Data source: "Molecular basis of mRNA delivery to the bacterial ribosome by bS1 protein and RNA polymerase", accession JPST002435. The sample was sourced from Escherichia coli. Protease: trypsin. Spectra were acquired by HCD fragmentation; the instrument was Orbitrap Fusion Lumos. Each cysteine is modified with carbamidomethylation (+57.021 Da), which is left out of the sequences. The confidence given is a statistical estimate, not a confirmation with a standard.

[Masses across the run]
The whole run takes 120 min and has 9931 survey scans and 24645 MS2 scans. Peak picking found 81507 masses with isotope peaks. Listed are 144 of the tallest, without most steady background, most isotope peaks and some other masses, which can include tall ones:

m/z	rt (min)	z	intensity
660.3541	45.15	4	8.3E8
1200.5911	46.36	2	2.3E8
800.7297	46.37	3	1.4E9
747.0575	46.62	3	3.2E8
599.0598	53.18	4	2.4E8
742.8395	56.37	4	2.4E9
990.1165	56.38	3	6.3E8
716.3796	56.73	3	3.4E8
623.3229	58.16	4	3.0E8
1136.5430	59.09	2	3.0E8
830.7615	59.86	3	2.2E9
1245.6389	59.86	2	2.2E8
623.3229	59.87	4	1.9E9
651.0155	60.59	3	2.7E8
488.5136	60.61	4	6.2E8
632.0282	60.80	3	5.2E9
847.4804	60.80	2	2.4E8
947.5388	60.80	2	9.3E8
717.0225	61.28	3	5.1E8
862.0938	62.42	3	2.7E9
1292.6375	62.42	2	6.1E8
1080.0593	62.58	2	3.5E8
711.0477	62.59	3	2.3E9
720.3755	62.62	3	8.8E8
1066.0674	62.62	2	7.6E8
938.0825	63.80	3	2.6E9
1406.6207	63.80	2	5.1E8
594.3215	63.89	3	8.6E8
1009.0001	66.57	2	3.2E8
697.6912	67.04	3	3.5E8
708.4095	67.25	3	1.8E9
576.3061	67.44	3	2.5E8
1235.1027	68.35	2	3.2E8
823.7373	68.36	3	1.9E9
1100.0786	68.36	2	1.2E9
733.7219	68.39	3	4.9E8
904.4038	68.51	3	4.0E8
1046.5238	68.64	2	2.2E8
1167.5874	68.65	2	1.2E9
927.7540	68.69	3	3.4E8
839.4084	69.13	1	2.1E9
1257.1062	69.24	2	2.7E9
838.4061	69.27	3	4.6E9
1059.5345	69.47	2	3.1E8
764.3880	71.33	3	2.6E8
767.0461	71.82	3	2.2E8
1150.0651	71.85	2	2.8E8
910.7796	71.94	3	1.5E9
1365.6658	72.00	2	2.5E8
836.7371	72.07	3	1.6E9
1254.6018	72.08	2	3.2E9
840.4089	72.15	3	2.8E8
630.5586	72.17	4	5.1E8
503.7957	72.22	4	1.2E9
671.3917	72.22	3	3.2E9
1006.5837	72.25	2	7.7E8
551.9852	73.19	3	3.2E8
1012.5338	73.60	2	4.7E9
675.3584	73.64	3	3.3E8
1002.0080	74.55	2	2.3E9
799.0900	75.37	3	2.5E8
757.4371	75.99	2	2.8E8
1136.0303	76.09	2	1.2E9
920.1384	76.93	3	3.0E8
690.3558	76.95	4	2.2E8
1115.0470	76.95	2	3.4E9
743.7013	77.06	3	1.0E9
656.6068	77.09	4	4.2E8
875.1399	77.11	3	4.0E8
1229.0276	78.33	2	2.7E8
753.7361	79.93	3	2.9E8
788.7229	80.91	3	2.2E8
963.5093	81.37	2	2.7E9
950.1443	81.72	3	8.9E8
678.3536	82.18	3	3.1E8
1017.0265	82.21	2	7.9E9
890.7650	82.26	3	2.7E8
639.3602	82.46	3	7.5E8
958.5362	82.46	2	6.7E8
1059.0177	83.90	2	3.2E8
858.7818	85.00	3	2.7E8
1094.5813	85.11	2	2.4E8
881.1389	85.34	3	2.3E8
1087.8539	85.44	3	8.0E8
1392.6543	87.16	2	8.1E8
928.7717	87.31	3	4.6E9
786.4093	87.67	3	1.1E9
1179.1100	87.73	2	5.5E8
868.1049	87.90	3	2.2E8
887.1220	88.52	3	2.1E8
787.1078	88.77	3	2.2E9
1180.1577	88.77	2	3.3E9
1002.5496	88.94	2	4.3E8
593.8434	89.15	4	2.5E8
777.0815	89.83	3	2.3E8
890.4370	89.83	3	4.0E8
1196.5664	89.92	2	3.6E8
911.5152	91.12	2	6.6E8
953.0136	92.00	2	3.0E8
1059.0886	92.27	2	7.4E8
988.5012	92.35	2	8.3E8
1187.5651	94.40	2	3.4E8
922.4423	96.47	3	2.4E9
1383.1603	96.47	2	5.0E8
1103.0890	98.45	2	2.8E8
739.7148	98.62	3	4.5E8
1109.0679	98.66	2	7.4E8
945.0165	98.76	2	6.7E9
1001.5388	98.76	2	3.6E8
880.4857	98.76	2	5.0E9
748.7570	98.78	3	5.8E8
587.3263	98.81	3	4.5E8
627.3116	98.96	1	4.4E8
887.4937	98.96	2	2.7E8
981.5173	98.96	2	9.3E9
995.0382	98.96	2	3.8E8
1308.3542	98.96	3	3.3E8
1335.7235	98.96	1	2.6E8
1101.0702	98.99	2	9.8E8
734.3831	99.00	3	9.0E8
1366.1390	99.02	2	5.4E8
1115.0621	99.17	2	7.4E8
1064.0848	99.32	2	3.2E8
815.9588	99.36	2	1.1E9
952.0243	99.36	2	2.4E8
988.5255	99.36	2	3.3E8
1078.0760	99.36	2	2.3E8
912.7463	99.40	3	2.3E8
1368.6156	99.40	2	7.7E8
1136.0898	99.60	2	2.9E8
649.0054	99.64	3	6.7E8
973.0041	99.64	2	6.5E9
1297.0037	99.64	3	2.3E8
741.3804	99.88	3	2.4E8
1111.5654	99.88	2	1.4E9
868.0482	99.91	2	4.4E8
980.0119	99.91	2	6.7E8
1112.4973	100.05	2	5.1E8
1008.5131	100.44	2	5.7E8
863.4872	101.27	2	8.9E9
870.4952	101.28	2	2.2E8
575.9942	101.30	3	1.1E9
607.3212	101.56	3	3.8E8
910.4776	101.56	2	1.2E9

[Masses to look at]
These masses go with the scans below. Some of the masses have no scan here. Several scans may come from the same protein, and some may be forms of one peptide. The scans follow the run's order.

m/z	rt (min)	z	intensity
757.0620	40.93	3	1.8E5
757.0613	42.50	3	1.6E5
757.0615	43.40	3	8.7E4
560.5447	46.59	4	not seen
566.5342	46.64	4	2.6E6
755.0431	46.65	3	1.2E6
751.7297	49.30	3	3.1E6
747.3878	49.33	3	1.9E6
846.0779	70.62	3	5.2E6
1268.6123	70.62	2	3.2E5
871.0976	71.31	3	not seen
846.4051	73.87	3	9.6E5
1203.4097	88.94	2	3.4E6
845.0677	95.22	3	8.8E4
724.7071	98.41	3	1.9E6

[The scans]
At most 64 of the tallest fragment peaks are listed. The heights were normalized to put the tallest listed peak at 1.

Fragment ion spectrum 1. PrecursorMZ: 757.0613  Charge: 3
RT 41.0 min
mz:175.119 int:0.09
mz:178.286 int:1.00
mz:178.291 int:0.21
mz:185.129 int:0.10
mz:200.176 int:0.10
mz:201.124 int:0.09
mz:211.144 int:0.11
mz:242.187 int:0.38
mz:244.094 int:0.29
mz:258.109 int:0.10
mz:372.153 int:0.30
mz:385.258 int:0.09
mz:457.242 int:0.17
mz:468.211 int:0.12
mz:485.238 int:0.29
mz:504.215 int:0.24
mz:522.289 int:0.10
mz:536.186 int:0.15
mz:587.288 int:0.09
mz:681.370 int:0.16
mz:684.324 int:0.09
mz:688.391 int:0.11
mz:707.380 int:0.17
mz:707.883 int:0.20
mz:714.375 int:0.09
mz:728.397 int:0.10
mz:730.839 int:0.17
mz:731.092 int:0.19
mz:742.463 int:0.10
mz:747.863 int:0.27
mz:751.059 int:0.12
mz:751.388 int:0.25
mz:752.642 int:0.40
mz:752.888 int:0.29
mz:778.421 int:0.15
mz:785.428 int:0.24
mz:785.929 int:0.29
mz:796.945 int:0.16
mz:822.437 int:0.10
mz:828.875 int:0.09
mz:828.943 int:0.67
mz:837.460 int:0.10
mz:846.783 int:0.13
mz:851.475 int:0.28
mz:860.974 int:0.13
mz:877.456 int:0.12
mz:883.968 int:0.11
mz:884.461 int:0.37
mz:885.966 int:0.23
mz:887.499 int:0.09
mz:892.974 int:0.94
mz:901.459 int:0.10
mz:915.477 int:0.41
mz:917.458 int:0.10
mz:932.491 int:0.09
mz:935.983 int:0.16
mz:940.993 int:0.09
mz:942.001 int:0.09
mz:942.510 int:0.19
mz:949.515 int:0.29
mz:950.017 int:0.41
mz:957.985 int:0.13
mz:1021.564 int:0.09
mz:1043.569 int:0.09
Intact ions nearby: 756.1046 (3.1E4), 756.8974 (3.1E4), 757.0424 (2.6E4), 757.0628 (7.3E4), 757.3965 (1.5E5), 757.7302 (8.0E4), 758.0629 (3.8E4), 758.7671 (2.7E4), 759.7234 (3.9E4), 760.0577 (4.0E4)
Peptide call: no reliable match

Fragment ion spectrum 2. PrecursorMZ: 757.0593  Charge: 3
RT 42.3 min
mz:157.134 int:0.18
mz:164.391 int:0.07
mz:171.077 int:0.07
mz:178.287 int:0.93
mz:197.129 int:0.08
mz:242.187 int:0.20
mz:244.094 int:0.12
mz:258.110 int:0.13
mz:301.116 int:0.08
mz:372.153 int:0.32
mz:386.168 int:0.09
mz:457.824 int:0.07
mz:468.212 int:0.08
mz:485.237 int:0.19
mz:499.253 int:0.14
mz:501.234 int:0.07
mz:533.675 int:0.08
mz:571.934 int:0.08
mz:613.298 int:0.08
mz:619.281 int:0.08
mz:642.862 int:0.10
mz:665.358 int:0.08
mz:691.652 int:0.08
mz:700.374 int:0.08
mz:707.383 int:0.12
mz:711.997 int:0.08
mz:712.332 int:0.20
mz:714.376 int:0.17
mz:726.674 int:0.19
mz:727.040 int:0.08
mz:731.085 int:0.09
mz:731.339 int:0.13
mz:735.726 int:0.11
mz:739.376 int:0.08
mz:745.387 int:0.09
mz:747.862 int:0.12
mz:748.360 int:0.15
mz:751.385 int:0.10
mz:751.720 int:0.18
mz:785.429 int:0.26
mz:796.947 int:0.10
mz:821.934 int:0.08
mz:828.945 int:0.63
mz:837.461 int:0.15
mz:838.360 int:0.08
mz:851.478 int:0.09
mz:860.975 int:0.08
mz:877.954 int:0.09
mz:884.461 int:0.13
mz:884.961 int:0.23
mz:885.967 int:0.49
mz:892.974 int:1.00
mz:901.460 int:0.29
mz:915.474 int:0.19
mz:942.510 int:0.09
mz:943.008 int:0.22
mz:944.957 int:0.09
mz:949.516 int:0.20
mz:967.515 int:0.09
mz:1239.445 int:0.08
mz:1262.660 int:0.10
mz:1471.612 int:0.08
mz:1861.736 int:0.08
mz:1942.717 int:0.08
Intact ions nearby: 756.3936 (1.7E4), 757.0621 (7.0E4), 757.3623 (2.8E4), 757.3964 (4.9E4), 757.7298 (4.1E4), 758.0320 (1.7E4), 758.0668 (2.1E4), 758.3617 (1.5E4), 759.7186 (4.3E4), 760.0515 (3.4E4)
Peptide call: unknown

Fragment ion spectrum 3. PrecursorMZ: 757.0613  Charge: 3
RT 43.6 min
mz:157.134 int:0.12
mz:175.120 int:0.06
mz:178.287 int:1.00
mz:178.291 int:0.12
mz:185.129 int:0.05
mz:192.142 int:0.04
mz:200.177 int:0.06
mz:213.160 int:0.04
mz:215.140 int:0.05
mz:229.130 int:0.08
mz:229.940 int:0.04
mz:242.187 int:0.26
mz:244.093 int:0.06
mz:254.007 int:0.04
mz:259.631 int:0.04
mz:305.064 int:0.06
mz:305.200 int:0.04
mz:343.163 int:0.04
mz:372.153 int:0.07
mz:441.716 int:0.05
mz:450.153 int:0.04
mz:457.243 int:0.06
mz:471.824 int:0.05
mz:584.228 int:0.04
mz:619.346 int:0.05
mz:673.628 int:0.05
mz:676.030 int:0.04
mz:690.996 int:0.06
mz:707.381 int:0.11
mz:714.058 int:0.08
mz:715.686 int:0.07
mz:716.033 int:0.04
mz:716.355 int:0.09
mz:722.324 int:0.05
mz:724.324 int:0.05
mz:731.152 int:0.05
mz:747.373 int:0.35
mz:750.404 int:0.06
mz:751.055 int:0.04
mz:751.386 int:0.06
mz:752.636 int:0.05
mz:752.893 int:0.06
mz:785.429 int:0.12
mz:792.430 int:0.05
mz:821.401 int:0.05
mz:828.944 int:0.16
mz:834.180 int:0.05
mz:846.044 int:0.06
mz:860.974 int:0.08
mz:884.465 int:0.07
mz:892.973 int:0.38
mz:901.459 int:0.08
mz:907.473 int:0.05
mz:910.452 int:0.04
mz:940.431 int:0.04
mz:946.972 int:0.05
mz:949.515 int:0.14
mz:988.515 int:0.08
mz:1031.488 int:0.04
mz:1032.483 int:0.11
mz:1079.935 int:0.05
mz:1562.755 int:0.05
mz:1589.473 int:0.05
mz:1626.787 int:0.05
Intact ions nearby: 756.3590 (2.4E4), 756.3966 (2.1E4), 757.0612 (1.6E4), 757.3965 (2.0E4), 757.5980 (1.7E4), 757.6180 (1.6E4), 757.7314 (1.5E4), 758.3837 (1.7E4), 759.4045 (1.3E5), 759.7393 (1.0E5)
Peptide call: unidentified

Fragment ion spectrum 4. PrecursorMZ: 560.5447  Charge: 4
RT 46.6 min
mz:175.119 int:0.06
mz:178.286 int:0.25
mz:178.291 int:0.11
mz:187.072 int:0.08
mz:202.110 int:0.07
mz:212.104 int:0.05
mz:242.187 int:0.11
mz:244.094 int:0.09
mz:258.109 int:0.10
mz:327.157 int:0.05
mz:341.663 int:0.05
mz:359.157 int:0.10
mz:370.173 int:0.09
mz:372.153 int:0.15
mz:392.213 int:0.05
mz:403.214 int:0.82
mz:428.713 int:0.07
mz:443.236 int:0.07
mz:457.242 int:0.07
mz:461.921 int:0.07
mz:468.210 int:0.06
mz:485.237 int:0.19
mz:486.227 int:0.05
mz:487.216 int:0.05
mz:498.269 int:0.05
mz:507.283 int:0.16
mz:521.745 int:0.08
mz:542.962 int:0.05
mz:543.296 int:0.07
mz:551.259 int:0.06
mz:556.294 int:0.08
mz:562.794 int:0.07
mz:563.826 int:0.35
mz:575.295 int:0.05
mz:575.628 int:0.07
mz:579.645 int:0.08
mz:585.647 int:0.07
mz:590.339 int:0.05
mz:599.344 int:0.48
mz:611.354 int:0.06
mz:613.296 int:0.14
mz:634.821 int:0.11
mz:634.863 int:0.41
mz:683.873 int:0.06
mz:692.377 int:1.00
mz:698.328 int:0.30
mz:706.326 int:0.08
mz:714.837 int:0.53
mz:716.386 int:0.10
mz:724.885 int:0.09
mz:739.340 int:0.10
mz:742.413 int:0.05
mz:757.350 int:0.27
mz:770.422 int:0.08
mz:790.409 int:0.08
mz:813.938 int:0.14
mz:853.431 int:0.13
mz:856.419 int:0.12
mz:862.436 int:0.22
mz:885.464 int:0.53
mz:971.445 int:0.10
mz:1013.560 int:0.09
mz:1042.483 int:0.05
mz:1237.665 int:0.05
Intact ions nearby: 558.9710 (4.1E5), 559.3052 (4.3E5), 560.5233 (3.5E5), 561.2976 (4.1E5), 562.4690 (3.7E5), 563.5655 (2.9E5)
Peptide call: AGDQIQSGVDAAIKPGNTLPMR
Confidence: secure, 99%
Peak annotations:
mz:175.119 int:0.06 (y1)
mz:178.286 int:0.25 (?)
mz:178.291 int:0.11 (?)
mz:187.072 int:0.08 (int(DA))
mz:202.110 int:0.07 (y3++)
mz:212.104 int:0.05 (?)
mz:242.187 int:0.11 (int(IK))
mz:244.094 int:0.09 (b3)
mz:258.109 int:0.10 (int(DAA))
mz:327.157 int:0.05 (?)
mz:341.663 int:0.05 (?)
mz:359.157 int:0.10 (int(SGVD))
mz:370.173 int:0.09 (int(PGNT))
mz:372.153 int:0.15 (b4)
mz:392.213 int:0.05 (?)
mz:403.214 int:0.82 (y3)
mz:428.713 int:0.07 (?)
mz:443.236 int:0.07 (y8++)
mz:457.242 int:0.07 (a5)
mz:461.921 int:0.07 (y13+++)
mz:468.210 int:0.06 (b5-NH3)
mz:485.237 int:0.19 (b5)
mz:486.227 int:0.05 (?)
mz:487.216 int:0.05 (?)
mz:498.269 int:0.05 (?)
mz:507.283 int:0.16 (y9++)
mz:521.745 int:0.08 (?)
mz:542.962 int:0.05 (y16+++)
mz:543.296 int:0.07 (y16+++ M+1)
mz:551.259 int:0.06 (?)
mz:556.294 int:0.08 (p-NH3++++)
mz:562.794 int:0.07 (?)
mz:563.826 int:0.35 (y10++)
mz:575.295 int:0.05 (?)
mz:575.628 int:0.07 (?)
mz:579.645 int:0.08 (?)
mz:585.647 int:0.07 (y17+++)
mz:590.339 int:0.05 (y11-H2O++)
mz:599.344 int:0.48 (y11++)
mz:611.354 int:0.06 (?)
mz:613.296 int:0.14 (b6)
mz:634.821 int:0.11 (?)
mz:634.863 int:0.41 (y12++)
mz:683.873 int:0.06 (?)
mz:692.377 int:1.00 (y13++)
mz:698.328 int:0.30 (?)
mz:706.326 int:0.08 (?)
mz:714.837 int:0.53 (?)
mz:716.386 int:0.10 (?)
mz:724.885 int:0.09 (?)
mz:739.340 int:0.10 (b8-H2O)
mz:742.413 int:0.05 (?)
mz:757.350 int:0.27 (b8)
mz:770.422 int:0.08 (y15++)
mz:790.409 int:0.08 (?)
mz:813.938 int:0.14 (y16++)
mz:853.431 int:0.13 (b18-H2O++)
mz:856.419 int:0.12 (b9)
mz:862.436 int:0.22 (b18++)
mz:885.464 int:0.53 (y8)
mz:971.445 int:0.10 (b10)
mz:1013.560 int:0.09 (y9)
mz:1042.483 int:0.05 (b11)
mz:1237.665 int:0.05 (?)

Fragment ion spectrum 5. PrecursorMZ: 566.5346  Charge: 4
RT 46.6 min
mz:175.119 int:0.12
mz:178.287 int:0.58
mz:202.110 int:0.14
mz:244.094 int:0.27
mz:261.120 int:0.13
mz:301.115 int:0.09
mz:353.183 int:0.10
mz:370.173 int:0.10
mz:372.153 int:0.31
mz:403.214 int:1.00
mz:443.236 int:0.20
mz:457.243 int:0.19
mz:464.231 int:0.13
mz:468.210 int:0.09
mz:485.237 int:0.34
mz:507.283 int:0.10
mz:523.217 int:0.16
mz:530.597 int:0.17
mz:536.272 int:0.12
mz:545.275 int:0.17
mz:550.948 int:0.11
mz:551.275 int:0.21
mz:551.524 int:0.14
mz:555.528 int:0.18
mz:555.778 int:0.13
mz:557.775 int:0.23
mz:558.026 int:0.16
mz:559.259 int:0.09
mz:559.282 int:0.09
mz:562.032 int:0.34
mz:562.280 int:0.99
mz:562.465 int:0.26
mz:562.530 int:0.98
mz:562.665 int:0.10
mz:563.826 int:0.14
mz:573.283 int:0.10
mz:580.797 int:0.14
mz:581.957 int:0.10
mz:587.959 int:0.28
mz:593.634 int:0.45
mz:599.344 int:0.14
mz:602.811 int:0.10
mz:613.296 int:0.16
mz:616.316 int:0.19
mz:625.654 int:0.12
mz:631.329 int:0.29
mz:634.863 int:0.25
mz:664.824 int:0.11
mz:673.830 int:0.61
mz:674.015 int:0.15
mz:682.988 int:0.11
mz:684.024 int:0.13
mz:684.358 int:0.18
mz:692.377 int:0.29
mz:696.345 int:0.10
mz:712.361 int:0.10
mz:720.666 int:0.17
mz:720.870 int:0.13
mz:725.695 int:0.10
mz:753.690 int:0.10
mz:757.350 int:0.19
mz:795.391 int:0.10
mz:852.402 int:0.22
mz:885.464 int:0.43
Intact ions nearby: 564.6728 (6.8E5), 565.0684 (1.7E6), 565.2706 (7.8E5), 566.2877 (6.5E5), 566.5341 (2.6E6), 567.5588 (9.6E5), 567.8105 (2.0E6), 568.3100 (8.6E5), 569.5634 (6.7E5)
Against scan 4, the neutral mass is about 23.96 Da heavier. Recurring here: that scan's y3, y3++, y8, y8++, y9++, y10++, y11++ and y12++. Moved by the same mass, divided by the ion's charge: that scan's y16+++ to 550.95, y17+++ to 593.63.
Peptide call: AGDQIQSGVDAAIKPGNTLPMR with an aluminium ion in place of three protons (+23.958 Da); the site is not settled
Confidence: probable, 90%
Peak annotations:
mz:175.119 int:0.12 (y1)
mz:178.287 int:0.58 (?)
mz:202.110 int:0.14 (y3++)
mz:244.094 int:0.27 (b3)
mz:261.120 int:0.13 (?)
mz:301.115 int:0.09 (int(GDQ))
mz:353.183 int:0.10 (?)
mz:370.173 int:0.10 (int(PGNT))
mz:372.153 int:0.31 (b4)
mz:403.214 int:1.00 (y3)
mz:443.236 int:0.20 (y8++)
mz:457.243 int:0.19 (a5)
mz:464.231 int:0.13 (?)
mz:468.210 int:0.09 (b5-NH3)
mz:485.237 int:0.34 (b5)
mz:507.283 int:0.10 (y9++)
mz:523.217 int:0.16 (?)
mz:530.597 int:0.17 (?)
mz:536.272 int:0.12 (?)
mz:545.275 int:0.17 (?)
mz:550.948 int:0.11 (y16+++)
mz:551.275 int:0.21 (?)
mz:551.524 int:0.14 (?)
mz:555.528 int:0.18 (?)
mz:555.778 int:0.13 (?)
mz:557.775 int:0.23 (?)
mz:558.026 int:0.16 (?)
mz:559.259 int:0.09 (?)
mz:559.282 int:0.09 (?)
mz:562.032 int:0.34 (p-H2O++++)
mz:562.280 int:0.99 (p-NH3++++)
mz:562.465 int:0.26 (?)
mz:562.530 int:0.98 (p-NH3++++ M+1)
mz:562.665 int:0.10 (?)
mz:563.826 int:0.14 (y10++)
mz:573.283 int:0.10 (?)
mz:580.797 int:0.14 (?)
mz:581.957 int:0.10 (?)
mz:587.959 int:0.28 (?)
mz:593.634 int:0.45 (y17+++)
mz:599.344 int:0.14 (y11++)
mz:602.811 int:0.10 (?)
mz:613.296 int:0.16 (b6)
mz:616.316 int:0.19 (?)
mz:625.654 int:0.12 (?)
mz:631.329 int:0.29 (y18+++)
mz:634.863 int:0.25 (y12++)
mz:664.824 int:0.11 (?)
mz:673.830 int:0.61 (?)
mz:674.015 int:0.15 (y19+++)
mz:682.988 int:0.11 (?)
mz:684.024 int:0.13 (?)
mz:684.358 int:0.18 (?)
mz:692.377 int:0.29 (?)
mz:696.345 int:0.10 (?)
mz:712.361 int:0.10 (y20+++)
mz:720.666 int:0.17 (?)
mz:720.870 int:0.13 (?)
mz:725.695 int:0.10 (?)
mz:753.690 int:0.10 (?)
mz:757.350 int:0.19 (b8)
mz:795.391 int:0.10 (?)
mz:852.402 int:0.22 (?)
mz:885.464 int:0.43 (y8)

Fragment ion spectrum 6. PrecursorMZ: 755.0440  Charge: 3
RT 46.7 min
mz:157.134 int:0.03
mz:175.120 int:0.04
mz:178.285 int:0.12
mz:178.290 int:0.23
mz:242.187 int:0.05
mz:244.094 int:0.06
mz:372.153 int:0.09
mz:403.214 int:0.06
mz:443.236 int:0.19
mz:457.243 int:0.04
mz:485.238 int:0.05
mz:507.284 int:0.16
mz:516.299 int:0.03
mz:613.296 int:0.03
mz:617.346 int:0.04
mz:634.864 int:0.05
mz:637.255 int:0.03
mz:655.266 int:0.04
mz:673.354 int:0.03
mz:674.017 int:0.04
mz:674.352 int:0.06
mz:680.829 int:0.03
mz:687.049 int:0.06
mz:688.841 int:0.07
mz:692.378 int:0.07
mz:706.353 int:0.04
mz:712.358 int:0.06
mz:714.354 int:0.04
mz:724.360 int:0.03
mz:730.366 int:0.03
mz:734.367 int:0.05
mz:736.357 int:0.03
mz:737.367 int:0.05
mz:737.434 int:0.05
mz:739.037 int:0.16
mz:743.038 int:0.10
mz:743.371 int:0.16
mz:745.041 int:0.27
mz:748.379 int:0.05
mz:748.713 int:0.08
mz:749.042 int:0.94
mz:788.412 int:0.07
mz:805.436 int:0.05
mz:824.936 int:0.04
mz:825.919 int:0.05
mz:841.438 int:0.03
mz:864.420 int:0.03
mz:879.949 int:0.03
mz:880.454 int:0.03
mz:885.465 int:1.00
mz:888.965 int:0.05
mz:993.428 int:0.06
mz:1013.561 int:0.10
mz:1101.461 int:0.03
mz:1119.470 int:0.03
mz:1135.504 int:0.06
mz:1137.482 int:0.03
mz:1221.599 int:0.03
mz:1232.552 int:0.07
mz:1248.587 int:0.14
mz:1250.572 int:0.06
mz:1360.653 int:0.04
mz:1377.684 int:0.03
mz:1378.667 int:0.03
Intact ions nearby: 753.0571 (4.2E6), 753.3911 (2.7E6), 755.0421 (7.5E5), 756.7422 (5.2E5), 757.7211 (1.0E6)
Same neutral mass as scan 5, in a different charge state and at about the same time. Shared peaks include scan 5's y1, y3, y8, y8++, y9++, y12++, y19+++ and y20+++.
Peptide call: AGDQIQSGVDAAIKPGNTLPMR with an aluminium ion in place of three protons (+23.958 Da) (unlocalised)
Confidence: probable, 90%
Peak annotations:
mz:157.134 int:0.03 (?)
mz:175.120 int:0.04 (y1)
mz:178.285 int:0.12 (?)
mz:178.290 int:0.23 (?)
mz:242.187 int:0.05 (int(IK))
mz:244.094 int:0.06 (b3)
mz:372.153 int:0.09 (b4)
mz:403.214 int:0.06 (y3)
mz:443.236 int:0.19 (y8++)
mz:457.243 int:0.04 (a5)
mz:485.238 int:0.05 (b5)
mz:507.284 int:0.16 (y9++)
mz:516.299 int:0.03 (y4)
mz:613.296 int:0.03 (b6)
mz:617.346 int:0.04 (y5)
mz:634.864 int:0.05 (y12++)
mz:637.255 int:0.03 (?)
mz:655.266 int:0.04 (?)
mz:673.354 int:0.03 (?)
mz:674.017 int:0.04 (y19+++)
mz:674.352 int:0.06 (y19+++ M+1)
mz:680.829 int:0.03 (b14-H2O++)
mz:687.049 int:0.06 (?)
mz:688.841 int:0.07 (?)
mz:692.378 int:0.07 (?)
mz:706.353 int:0.04 (?)
mz:712.358 int:0.06 (y20+++)
mz:714.354 int:0.04 (?)
mz:724.360 int:0.03 (?)
mz:730.366 int:0.03 (?)
mz:734.367 int:0.05 (?)
mz:736.357 int:0.03 (?)
mz:737.367 int:0.05 (?)
mz:737.434 int:0.05 (?)
mz:739.037 int:0.16 (?)
mz:743.038 int:0.10 (?)
mz:743.371 int:0.16 (?)
mz:745.041 int:0.27 (?)
mz:748.379 int:0.05 (?)
mz:748.713 int:0.08 (?)
mz:749.042 int:0.94 (p-H2O+++)
mz:788.412 int:0.07 (y7)
mz:805.436 int:0.05 (?)
mz:824.936 int:0.04 (?)
mz:825.919 int:0.05 (y16++)
mz:841.438 int:0.03 (?)
mz:864.420 int:0.03 (?)
mz:879.949 int:0.03 (?)
mz:880.454 int:0.03 (?)
mz:885.465 int:1.00 (y8)
mz:888.965 int:0.05 (?)
mz:993.428 int:0.06 (?)
mz:1013.561 int:0.10 (y9)
mz:1101.461 int:0.03 (?)
mz:1119.470 int:0.03 (b12-H2O)
mz:1135.504 int:0.06 (?)
mz:1137.482 int:0.03 (b12)
mz:1221.599 int:0.03 (?)
mz:1232.552 int:0.07 (b13-H2O)
mz:1248.587 int:0.14 (?)
mz:1250.572 int:0.06 (b13)
mz:1360.653 int:0.04 (b14-H2O)
mz:1377.684 int:0.03 (?)
mz:1378.667 int:0.03 (b14)

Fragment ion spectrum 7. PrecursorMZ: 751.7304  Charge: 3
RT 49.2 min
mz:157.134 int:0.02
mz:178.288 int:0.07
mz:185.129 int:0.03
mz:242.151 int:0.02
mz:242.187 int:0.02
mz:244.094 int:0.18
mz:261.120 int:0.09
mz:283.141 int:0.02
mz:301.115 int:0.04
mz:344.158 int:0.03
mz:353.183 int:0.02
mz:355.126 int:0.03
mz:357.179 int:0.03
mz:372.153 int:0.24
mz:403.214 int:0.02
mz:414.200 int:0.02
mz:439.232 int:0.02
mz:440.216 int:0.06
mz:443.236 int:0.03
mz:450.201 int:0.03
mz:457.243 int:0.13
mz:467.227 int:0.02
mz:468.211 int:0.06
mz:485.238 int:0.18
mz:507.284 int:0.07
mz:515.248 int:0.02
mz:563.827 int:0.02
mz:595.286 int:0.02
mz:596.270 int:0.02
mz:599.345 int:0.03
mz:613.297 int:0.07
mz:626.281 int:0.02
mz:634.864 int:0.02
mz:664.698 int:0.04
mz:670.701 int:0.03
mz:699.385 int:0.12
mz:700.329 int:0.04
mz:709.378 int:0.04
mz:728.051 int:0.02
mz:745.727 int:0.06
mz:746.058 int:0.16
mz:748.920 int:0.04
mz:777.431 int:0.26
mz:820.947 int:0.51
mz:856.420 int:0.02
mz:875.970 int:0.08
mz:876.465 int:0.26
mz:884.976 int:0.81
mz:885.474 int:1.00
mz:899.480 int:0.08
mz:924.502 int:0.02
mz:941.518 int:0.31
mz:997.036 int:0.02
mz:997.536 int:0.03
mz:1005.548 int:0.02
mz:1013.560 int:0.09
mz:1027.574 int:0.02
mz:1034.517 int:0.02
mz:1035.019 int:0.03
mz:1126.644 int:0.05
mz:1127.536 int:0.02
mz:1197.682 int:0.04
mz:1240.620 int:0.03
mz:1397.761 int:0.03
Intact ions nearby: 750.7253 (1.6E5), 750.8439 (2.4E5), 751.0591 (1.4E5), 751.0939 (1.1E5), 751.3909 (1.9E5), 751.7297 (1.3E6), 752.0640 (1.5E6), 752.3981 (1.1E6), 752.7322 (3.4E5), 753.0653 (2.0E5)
Peptide call: not identified

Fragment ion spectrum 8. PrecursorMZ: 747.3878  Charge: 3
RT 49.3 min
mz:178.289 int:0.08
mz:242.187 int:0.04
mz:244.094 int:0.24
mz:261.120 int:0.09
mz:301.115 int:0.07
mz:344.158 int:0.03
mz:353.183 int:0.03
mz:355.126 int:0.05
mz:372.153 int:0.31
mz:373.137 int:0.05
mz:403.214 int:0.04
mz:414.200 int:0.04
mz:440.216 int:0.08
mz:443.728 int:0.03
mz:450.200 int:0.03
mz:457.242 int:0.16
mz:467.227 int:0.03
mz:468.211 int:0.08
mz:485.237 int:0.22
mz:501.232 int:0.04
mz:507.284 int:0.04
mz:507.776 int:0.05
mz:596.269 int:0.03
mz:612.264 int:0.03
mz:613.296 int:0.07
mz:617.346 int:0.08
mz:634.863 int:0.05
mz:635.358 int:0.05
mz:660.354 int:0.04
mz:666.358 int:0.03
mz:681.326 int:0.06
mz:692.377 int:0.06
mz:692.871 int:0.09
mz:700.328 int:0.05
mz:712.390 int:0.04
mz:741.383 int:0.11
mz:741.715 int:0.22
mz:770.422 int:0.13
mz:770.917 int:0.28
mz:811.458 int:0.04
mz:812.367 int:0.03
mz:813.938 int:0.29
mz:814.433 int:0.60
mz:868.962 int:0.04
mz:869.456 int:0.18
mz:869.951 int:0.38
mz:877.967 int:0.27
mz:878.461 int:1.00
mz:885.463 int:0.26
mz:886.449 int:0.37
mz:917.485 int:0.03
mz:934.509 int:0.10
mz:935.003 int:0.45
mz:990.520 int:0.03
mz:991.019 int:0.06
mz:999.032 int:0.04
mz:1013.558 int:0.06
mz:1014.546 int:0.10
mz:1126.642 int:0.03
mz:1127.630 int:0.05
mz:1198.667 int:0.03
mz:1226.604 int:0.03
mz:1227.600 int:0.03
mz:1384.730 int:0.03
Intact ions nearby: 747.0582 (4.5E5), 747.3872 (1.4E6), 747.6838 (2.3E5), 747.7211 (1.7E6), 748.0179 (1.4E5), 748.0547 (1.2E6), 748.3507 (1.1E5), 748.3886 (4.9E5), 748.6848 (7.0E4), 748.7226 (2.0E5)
Relative to scan 4, the neutral mass is about 0.99 Da heavier. Shared peaks include scan 4's b3, b4, b5, b6 and y3. Shifted by that mass, divided by the ion's charge: scan 4's y8 to 886.45, y8++ to 443.73, y9 to 1014.55, y9++ to 507.78, y12++ to 635.36.
Peptide call: AGDQIQSGVDAAIKPGN(deam)TLPMR
Confidence: probable, 95%
Peak annotations:
mz:178.289 int:0.08 (?)
mz:242.187 int:0.04 (int(IK))
mz:244.094 int:0.24 (b3)
mz:261.120 int:0.09 (?)
mz:301.115 int:0.07 (int(GDQ))
mz:344.158 int:0.03 (a4)
mz:353.183 int:0.03 (?)
mz:355.126 int:0.05 (b4-NH3)
mz:372.153 int:0.31 (b4)
mz:373.137 int:0.05 (?)
mz:403.214 int:0.04 (y3)
mz:414.200 int:0.04 (int(GDQI))
mz:440.216 int:0.08 (?)
mz:443.728 int:0.03 (y8++)
mz:450.200 int:0.03 (?)
mz:457.242 int:0.16 (a5)
mz:467.227 int:0.03 (b5-H2O)
mz:468.211 int:0.08 (b5-NH3)
mz:485.237 int:0.22 (b5)
mz:501.232 int:0.04 (?)
mz:507.284 int:0.04 (?)
mz:507.776 int:0.05 (y9++)
mz:596.269 int:0.03 (b6-NH3)
mz:612.264 int:0.03 (?)
mz:613.296 int:0.07 (b6)
mz:617.346 int:0.08 (y5)
mz:634.863 int:0.05 (?)
mz:635.358 int:0.05 (y12++)
mz:660.354 int:0.04 (?)
mz:666.358 int:0.03 (y19+++)
mz:681.326 int:0.06 (?)
mz:692.377 int:0.06 (?)
mz:692.871 int:0.09 (y13++)
mz:700.328 int:0.05 (b7)
mz:712.390 int:0.04 (?)
mz:741.383 int:0.11 (p-H2O+++)
mz:741.715 int:0.22 (p-NH3+++)
mz:770.422 int:0.13 (?)
mz:770.917 int:0.28 (y15++)
mz:811.458 int:0.04 (?)
mz:812.367 int:0.03 (?)
mz:813.938 int:0.29 (?)
mz:814.433 int:0.60 (y16++)
mz:868.962 int:0.04 (?)
mz:869.456 int:0.18 (y17-H2O++)
mz:869.951 int:0.38 (y17-NH3++)
mz:877.967 int:0.27 (?)
mz:878.461 int:1.00 (y17++)
mz:885.463 int:0.26 (?)
mz:886.449 int:0.37 (y8)
mz:917.485 int:0.03 (?)
mz:934.509 int:0.10 (?)
mz:935.003 int:0.45 (y18++)
mz:990.520 int:0.03 (y19-NH3++)
mz:991.019 int:0.06 (y19-NH3++ M+1)
mz:999.032 int:0.04 (y19++)
mz:1013.558 int:0.06 (?)
mz:1014.546 int:0.10 (y9)
mz:1126.642 int:0.03 (?)
mz:1127.630 int:0.05 (y10)
mz:1198.667 int:0.03 (y11)
mz:1226.604 int:0.03 (b13)
mz:1227.600 int:0.03 (b13 M+1)
mz:1384.730 int:0.03 (y13)

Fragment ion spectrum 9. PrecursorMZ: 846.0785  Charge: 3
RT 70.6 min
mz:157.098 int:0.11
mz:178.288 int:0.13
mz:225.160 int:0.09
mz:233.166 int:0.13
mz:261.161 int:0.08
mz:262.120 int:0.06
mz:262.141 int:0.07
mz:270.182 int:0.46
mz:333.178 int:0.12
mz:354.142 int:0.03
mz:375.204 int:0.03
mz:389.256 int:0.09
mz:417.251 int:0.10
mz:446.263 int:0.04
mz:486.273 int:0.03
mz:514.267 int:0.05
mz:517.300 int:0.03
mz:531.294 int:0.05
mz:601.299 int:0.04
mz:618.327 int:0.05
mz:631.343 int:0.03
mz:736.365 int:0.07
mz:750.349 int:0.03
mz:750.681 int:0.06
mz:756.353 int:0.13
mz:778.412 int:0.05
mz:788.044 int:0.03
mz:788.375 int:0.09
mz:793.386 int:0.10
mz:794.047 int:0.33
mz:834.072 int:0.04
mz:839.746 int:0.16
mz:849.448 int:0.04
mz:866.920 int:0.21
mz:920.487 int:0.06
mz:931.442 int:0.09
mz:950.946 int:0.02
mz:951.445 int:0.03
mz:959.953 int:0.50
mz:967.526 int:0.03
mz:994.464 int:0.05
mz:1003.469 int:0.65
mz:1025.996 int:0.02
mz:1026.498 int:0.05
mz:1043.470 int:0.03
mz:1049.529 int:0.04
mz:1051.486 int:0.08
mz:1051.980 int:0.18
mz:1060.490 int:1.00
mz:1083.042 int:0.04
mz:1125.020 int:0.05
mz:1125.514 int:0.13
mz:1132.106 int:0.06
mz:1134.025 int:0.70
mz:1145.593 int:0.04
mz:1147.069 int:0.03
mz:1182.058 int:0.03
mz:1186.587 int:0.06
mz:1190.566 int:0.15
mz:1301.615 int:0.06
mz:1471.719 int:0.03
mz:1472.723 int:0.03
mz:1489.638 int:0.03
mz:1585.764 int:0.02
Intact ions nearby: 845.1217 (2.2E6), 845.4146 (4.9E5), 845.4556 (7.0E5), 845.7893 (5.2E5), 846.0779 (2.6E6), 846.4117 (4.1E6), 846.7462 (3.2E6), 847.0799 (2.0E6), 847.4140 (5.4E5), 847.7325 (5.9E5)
Peptide call: GVLFNSGEFNGLDHEAAFNAIADK
Confidence: secure, 99%
Peak annotations:
mz:157.098 int:0.11 (b2)
mz:178.288 int:0.13 (?)
mz:225.160 int:0.09 (?)
mz:233.166 int:0.13 (int(LF-CO))
mz:261.161 int:0.08 (int(LF))
mz:262.120 int:0.06 (int(FN))
mz:262.141 int:0.07 (y2)
mz:270.182 int:0.46 (b3)
mz:333.178 int:0.12 (y3)
mz:354.142 int:0.03 (?)
mz:375.204 int:0.03 (int(LFN))
mz:389.256 int:0.09 (a4)
mz:417.251 int:0.10 (b4)
mz:446.263 int:0.04 (y4)
mz:486.273 int:0.03 (?)
mz:514.267 int:0.05 (b5-NH3)
mz:517.300 int:0.03 (y5)
mz:531.294 int:0.05 (b5)
mz:601.299 int:0.04 (b6-NH3)
mz:618.327 int:0.05 (b6)
mz:631.343 int:0.03 (y6)
mz:736.365 int:0.07 (y14++)
mz:750.349 int:0.03 (?)
mz:750.681 int:0.06 (?)
mz:756.353 int:0.13 (y21+++)
mz:778.412 int:0.05 (y7)
mz:788.044 int:0.03 (?)
mz:788.375 int:0.09 (?)
mz:793.386 int:0.10 (y15++)
mz:794.047 int:0.33 (y22+++)
mz:834.072 int:0.04 (?)
mz:839.746 int:0.16 (?)
mz:849.448 int:0.04 (y8)
mz:866.920 int:0.21 (y16++)
mz:920.487 int:0.06 (y9)
mz:931.442 int:0.09 (y17++)
mz:950.946 int:0.02 (y18-H2O++)
mz:951.445 int:0.03 (y18-H2O++ M+1)
mz:959.953 int:0.50 (y18++)
mz:967.526 int:0.03 (?)
mz:994.464 int:0.05 (y19-H2O++)
mz:1003.469 int:0.65 (y19++)
mz:1025.996 int:0.02 (?)
mz:1026.498 int:0.05 (?)
mz:1043.470 int:0.03 (?)
mz:1049.529 int:0.04 (y10)
mz:1051.486 int:0.08 (y20-H2O++)
mz:1051.980 int:0.18 (y20-NH3++)
mz:1060.490 int:1.00 (y20++)
mz:1083.042 int:0.04 (?)
mz:1125.020 int:0.05 (y21-H2O++)
mz:1125.514 int:0.13 (y21-NH3++)
mz:1132.106 int:0.06 (?)
mz:1134.025 int:0.70 (y21++)
mz:1145.593 int:0.04 (?)
mz:1147.069 int:0.03 (?)
mz:1182.058 int:0.03 (y22-NH3++)
mz:1186.587 int:0.06 (y11)
mz:1190.566 int:0.15 (y22++)
mz:1301.615 int:0.06 (y12)
mz:1471.719 int:0.03 (y14)
mz:1472.723 int:0.03 (y14 M+1)
mz:1489.638 int:0.03 (?)
mz:1585.764 int:0.02 (y15)

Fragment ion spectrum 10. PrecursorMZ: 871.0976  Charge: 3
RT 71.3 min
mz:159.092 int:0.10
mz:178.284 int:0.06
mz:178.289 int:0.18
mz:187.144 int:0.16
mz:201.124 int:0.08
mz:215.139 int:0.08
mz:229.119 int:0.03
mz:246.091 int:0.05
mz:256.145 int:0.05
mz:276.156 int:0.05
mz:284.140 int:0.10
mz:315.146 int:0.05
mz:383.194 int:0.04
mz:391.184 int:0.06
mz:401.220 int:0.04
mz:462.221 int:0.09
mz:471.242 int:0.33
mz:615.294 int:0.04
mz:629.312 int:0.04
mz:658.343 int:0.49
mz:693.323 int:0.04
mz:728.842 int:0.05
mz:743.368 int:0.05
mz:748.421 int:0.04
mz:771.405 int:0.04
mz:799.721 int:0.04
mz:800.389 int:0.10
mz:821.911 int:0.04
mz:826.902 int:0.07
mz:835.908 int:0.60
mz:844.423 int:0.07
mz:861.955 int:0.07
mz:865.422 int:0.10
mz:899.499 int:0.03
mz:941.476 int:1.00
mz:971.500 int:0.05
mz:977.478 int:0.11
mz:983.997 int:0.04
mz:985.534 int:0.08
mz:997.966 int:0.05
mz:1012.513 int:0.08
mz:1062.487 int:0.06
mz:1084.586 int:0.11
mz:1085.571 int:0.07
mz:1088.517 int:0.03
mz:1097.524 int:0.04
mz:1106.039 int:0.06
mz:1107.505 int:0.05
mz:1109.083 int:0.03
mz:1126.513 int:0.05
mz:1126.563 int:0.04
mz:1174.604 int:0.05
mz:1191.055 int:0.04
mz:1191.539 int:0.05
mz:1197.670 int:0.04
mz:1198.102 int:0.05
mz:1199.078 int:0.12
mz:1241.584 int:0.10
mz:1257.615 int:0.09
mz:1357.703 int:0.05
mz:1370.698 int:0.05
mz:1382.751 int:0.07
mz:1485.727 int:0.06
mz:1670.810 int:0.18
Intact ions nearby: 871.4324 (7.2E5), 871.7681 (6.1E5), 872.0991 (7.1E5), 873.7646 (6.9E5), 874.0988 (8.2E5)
Peptide call: TLWQELKGEGDIDNAPWPVADEK
Confidence: secure, 99%
Peak annotations:
mz:159.092 int:0.10 (immonium W)
mz:178.284 int:0.06 (?)
mz:178.289 int:0.18 (?)
mz:187.144 int:0.16 (a2)
mz:201.124 int:0.08 (int(DI-CO))
mz:215.139 int:0.08 (b2)
mz:229.119 int:0.03 (int(DI))
mz:246.091 int:0.05 (?)
mz:256.145 int:0.05 (int(PW-CO))
mz:276.156 int:0.05 (y2)
mz:284.140 int:0.10 (int(PW))
mz:315.146 int:0.05 (int(WQ))
mz:383.194 int:0.04 (int(PVAD))
mz:391.184 int:0.06 (y3)
mz:401.220 int:0.04 (b3)
mz:462.221 int:0.09 (y4)
mz:471.242 int:0.33 (y8++)
mz:615.294 int:0.04 (?)
mz:629.312 int:0.04 (b11++)
mz:658.343 int:0.49 (y6)
mz:693.323 int:0.04 (?)
mz:728.842 int:0.05 (?)
mz:743.368 int:0.05 (b13++)
mz:748.421 int:0.04 (?)
mz:771.405 int:0.04 (b6)
mz:799.721 int:0.04 (y21+++)
mz:800.389 int:0.10 (b14++)
mz:821.911 int:0.04 (?)
mz:826.902 int:0.07 (b15-H2O++)
mz:835.908 int:0.60 (b15++)
mz:844.423 int:0.07 (y7)
mz:861.955 int:0.07 (?)
mz:865.422 int:0.10 (p-NH3+++)
mz:899.499 int:0.03 (b7)
mz:941.476 int:1.00 (y8)
mz:971.500 int:0.05 (?)
mz:977.478 int:0.11 (b17++)
mz:983.997 int:0.04 (?)
mz:985.534 int:0.08 (?)
mz:997.966 int:0.05 (?)
mz:1012.513 int:0.08 (y9)
mz:1062.487 int:0.06 (?)
mz:1084.586 int:0.11 (?)
mz:1085.571 int:0.07 (b9)
mz:1088.517 int:0.03 (?)
mz:1097.524 int:0.04 (y20-NH3++)
mz:1106.039 int:0.06 (y20++)
mz:1107.505 int:0.05 (?)
mz:1109.083 int:0.03 (?)
mz:1126.513 int:0.05 (?)
mz:1126.563 int:0.04 (y10)
mz:1174.604 int:0.05 (?)
mz:1191.055 int:0.04 (?)
mz:1191.539 int:0.05 (?)
mz:1197.670 int:0.04 (?)
mz:1198.102 int:0.05 (?)
mz:1199.078 int:0.12 (y21++)
mz:1241.584 int:0.10 (y11)
mz:1257.615 int:0.09 (b11)
mz:1357.703 int:0.05 (?)
mz:1370.698 int:0.05 (b12)
mz:1382.751 int:0.07 (?)
mz:1485.727 int:0.06 (b13)
mz:1670.810 int:0.18 (b15)

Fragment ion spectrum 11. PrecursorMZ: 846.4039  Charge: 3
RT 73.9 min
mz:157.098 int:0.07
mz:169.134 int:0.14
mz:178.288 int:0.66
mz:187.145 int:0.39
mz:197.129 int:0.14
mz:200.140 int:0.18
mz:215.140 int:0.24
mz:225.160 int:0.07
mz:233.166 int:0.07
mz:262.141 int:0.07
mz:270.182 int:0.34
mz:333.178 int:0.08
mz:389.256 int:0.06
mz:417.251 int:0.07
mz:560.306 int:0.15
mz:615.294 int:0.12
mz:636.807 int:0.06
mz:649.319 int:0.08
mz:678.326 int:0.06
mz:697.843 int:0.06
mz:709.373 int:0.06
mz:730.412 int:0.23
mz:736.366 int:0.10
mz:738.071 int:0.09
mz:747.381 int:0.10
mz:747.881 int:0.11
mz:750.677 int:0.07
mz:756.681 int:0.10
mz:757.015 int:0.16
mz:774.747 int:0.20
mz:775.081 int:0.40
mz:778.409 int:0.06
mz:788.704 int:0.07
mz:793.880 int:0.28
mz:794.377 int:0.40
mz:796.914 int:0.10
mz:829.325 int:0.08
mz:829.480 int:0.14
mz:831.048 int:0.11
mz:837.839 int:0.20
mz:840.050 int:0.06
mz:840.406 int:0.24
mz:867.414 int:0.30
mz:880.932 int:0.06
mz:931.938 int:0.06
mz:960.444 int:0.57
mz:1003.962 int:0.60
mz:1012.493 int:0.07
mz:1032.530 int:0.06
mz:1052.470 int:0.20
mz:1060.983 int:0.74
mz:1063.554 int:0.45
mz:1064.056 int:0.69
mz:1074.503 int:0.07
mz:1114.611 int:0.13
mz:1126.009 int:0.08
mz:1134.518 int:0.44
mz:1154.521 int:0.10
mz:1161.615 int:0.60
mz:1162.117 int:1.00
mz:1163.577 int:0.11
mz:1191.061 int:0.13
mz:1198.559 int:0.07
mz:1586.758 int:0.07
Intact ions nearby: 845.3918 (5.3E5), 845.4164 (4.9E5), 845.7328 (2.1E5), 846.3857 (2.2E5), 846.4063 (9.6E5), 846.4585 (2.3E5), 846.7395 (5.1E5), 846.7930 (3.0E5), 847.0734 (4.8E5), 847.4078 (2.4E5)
Relative to scan 9, the neutral mass is about 0.98 Da heavier. Recurring here: scan 9's b2, b3, b4, y2, y3, y7 and y14++. Moved by the same mass, divided by the ion's charge: that scan's y15 to 1586.76, y15++ to 793.88, y16++ to 867.41, y17++ to 931.94, y18++ to 960.44.
Peptide call: GVLFNSGEFN(deam)GLDHEAAFNAIADK
Confidence: probable, 95%
Peak annotations:
mz:157.098 int:0.07 (b2)
mz:169.134 int:0.14 (?)
mz:178.288 int:0.66 (?)
mz:187.145 int:0.39 (?)
mz:197.129 int:0.14 (?)
mz:200.140 int:0.18 (?)
mz:215.140 int:0.24 (?)
mz:225.160 int:0.07 (?)
mz:233.166 int:0.07 (?)
mz:262.141 int:0.07 (y2)
mz:270.182 int:0.34 (b3)
mz:333.178 int:0.08 (y3)
mz:389.256 int:0.06 (a4)
mz:417.251 int:0.07 (b4)
mz:560.306 int:0.15 (?)
mz:615.294 int:0.12 (?)
mz:636.807 int:0.06 (?)
mz:649.319 int:0.08 (?)
mz:678.326 int:0.06 (?)
mz:697.843 int:0.06 (?)
mz:709.373 int:0.06 (?)
mz:730.412 int:0.23 (?)
mz:736.366 int:0.10 (y14++)
mz:738.071 int:0.09 (?)
mz:747.381 int:0.10 (?)
mz:747.881 int:0.11 (?)
mz:750.677 int:0.07 (?)
mz:756.681 int:0.10 (y21+++)
mz:757.015 int:0.16 (y21+++ M+1)
mz:774.747 int:0.20 (?)
mz:775.081 int:0.40 (?)
mz:778.409 int:0.06 (y7)
mz:788.704 int:0.07 (?)
mz:793.880 int:0.28 (y15++)
mz:794.377 int:0.40 (y22+++)
mz:796.914 int:0.10 (?)
mz:829.325 int:0.08 (?)
mz:829.480 int:0.14 (?)
mz:831.048 int:0.11 (?)
mz:837.839 int:0.20 (?)
mz:840.050 int:0.06 (?)
mz:840.406 int:0.24 (p-H2O+++)
mz:867.414 int:0.30 (y16++)
mz:880.932 int:0.06 (?)
mz:931.938 int:0.06 (y17++)
mz:960.444 int:0.57 (y18++)
mz:1003.962 int:0.60 (y19++)
mz:1012.493 int:0.07 (?)
mz:1032.530 int:0.06 (?)
mz:1052.470 int:0.20 (y20-NH3++)
mz:1060.983 int:0.74 (y20++)
mz:1063.554 int:0.45 (?)
mz:1064.056 int:0.69 (?)
mz:1074.503 int:0.07 (?)
mz:1114.611 int:0.13 (?)
mz:1126.009 int:0.08 (y21-NH3++)
mz:1134.518 int:0.44 (y21++)
mz:1154.521 int:0.10 (?)
mz:1161.615 int:0.60 (?)
mz:1162.117 int:1.00 (?)
mz:1163.577 int:0.11 (?)
mz:1191.061 int:0.13 (y22++)
mz:1198.559 int:0.07 (?)
mz:1586.758 int:0.07 (y15)

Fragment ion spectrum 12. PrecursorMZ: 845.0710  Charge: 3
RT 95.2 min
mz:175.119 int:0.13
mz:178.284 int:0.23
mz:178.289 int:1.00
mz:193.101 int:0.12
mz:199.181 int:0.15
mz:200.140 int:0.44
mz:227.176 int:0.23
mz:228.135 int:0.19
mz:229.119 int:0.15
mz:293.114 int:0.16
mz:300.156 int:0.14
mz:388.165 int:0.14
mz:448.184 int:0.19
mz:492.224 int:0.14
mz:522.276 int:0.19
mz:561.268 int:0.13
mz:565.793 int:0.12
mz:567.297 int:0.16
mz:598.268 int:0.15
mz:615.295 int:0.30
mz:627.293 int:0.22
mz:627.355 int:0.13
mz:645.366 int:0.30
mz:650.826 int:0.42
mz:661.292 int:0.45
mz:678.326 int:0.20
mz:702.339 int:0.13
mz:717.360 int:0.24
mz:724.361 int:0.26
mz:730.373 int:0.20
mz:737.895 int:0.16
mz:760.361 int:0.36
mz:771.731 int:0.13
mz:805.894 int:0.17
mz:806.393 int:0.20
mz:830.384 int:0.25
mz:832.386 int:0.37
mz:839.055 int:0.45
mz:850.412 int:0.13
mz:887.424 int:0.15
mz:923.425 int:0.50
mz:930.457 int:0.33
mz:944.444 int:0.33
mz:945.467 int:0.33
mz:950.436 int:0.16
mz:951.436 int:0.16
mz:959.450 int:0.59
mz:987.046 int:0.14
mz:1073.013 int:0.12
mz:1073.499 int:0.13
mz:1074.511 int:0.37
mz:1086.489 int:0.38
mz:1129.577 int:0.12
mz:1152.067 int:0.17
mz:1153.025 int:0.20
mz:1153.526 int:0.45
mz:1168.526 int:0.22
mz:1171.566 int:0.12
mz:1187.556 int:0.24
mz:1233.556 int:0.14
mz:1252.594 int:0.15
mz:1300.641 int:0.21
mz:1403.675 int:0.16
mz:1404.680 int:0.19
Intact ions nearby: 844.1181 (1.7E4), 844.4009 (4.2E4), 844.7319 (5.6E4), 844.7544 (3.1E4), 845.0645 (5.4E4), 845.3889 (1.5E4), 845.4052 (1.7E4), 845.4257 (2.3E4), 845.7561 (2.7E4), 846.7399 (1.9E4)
Peptide call: QLLCQGMVLADAFYYVGENGER
Confidence: probable, 90%
Peak annotations:
mz:175.119 int:0.13 (y1)
mz:178.284 int:0.23 (?)
mz:178.289 int:1.00 (?)
mz:193.101 int:0.12 (?)
mz:199.181 int:0.15 (?)
mz:200.140 int:0.44 (?)
mz:227.176 int:0.23 (?)
mz:228.135 int:0.19 (?)
mz:229.119 int:0.15 (?)
mz:293.114 int:0.16 (?)
mz:300.156 int:0.14 (?)
mz:388.165 int:0.14 (?)
mz:448.184 int:0.19 (?)
mz:492.224 int:0.14 (?)
mz:522.276 int:0.19 (?)
mz:561.268 int:0.13 (?)
mz:565.793 int:0.12 (?)
mz:567.297 int:0.16 (?)
mz:598.268 int:0.15 (?)
mz:615.295 int:0.30 (?)
mz:627.293 int:0.22 (?)
mz:627.355 int:0.13 (?)
mz:645.366 int:0.30 (?)
mz:650.826 int:0.42 (?)
mz:661.292 int:0.45 (y6)
mz:678.326 int:0.20 (?)
mz:702.339 int:0.13 (?)
mz:717.360 int:0.24 (?)
mz:724.361 int:0.26 (?)
mz:730.373 int:0.20 (?)
mz:737.895 int:0.16 (?)
mz:760.361 int:0.36 (y7)
mz:771.731 int:0.13 (?)
mz:805.894 int:0.17 (?)
mz:806.393 int:0.20 (?)
mz:830.384 int:0.25 (?)
mz:832.386 int:0.37 (?)
mz:839.055 int:0.45 (?)
mz:850.412 int:0.13 (?)
mz:887.424 int:0.15 (?)
mz:923.425 int:0.50 (y8)
mz:930.457 int:0.33 (b8)
mz:944.444 int:0.33 (?)
mz:945.467 int:0.33 (?)
mz:950.436 int:0.16 (?)
mz:951.436 int:0.16 (?)
mz:959.450 int:0.59 (?)
mz:987.046 int:0.14 (?)
mz:1073.013 int:0.12 (?)
mz:1073.499 int:0.13 (?)
mz:1074.511 int:0.37 (?)
mz:1086.489 int:0.38 (y9)
mz:1129.577 int:0.12 (?)
mz:1152.067 int:0.17 (?)
mz:1153.025 int:0.20 (?)
mz:1153.526 int:0.45 (?)
mz:1168.526 int:0.22 (?)
mz:1171.566 int:0.12 (?)
mz:1187.556 int:0.24 (?)
mz:1233.556 int:0.14 (y10)
mz:1252.594 int:0.15 (?)
mz:1300.641 int:0.21 (b12)
mz:1403.675 int:0.16 (?)
mz:1404.680 int:0.19 (?)

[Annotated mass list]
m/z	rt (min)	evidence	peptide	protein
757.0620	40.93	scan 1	unlabelled	-
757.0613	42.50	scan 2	unlabelled	-
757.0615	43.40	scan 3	unlabelled	-
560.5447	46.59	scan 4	AGDQIQSGVDAAIKPGNTLPMR	rplB
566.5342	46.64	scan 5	AGDQIQSGVDAAIKPGNTLPMR with an aluminium ion in place of three protons (+23.958 Da); the site is not settled	rplB
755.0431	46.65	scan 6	AGDQIQSGVDAAIKPGNTLPMR with an aluminium ion in place of three protons (+23.958 Da); the site is not settled	rplB
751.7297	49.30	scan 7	unlabelled	-
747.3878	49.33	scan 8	AGDQIQSGVDAAIKPGN(deam)TLPMR	rplB
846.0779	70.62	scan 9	GVLFNSGEFNGLDHEAAFNAIADK	leuS
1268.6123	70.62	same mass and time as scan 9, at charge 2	GVLFNSGEFNGLDHEAAFNAIADK	leuS
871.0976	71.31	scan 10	TLWQELKGEGDIDNAPWPVADEK	leuS
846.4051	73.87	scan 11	GVLFNSGEFN(deam)GLDHEAAFNAIADK	leuS
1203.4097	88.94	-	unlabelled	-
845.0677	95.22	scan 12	QLLCQGMVLADAFYYVGENGER	leuS
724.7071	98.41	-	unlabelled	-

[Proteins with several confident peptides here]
- Scans 9, 10, 11 and 12: 3 peptides of Leucine--tRNA ligase (leuS, P07813). These scans cover residues 379-402, 562-583 and 771-793 of its 860 residues.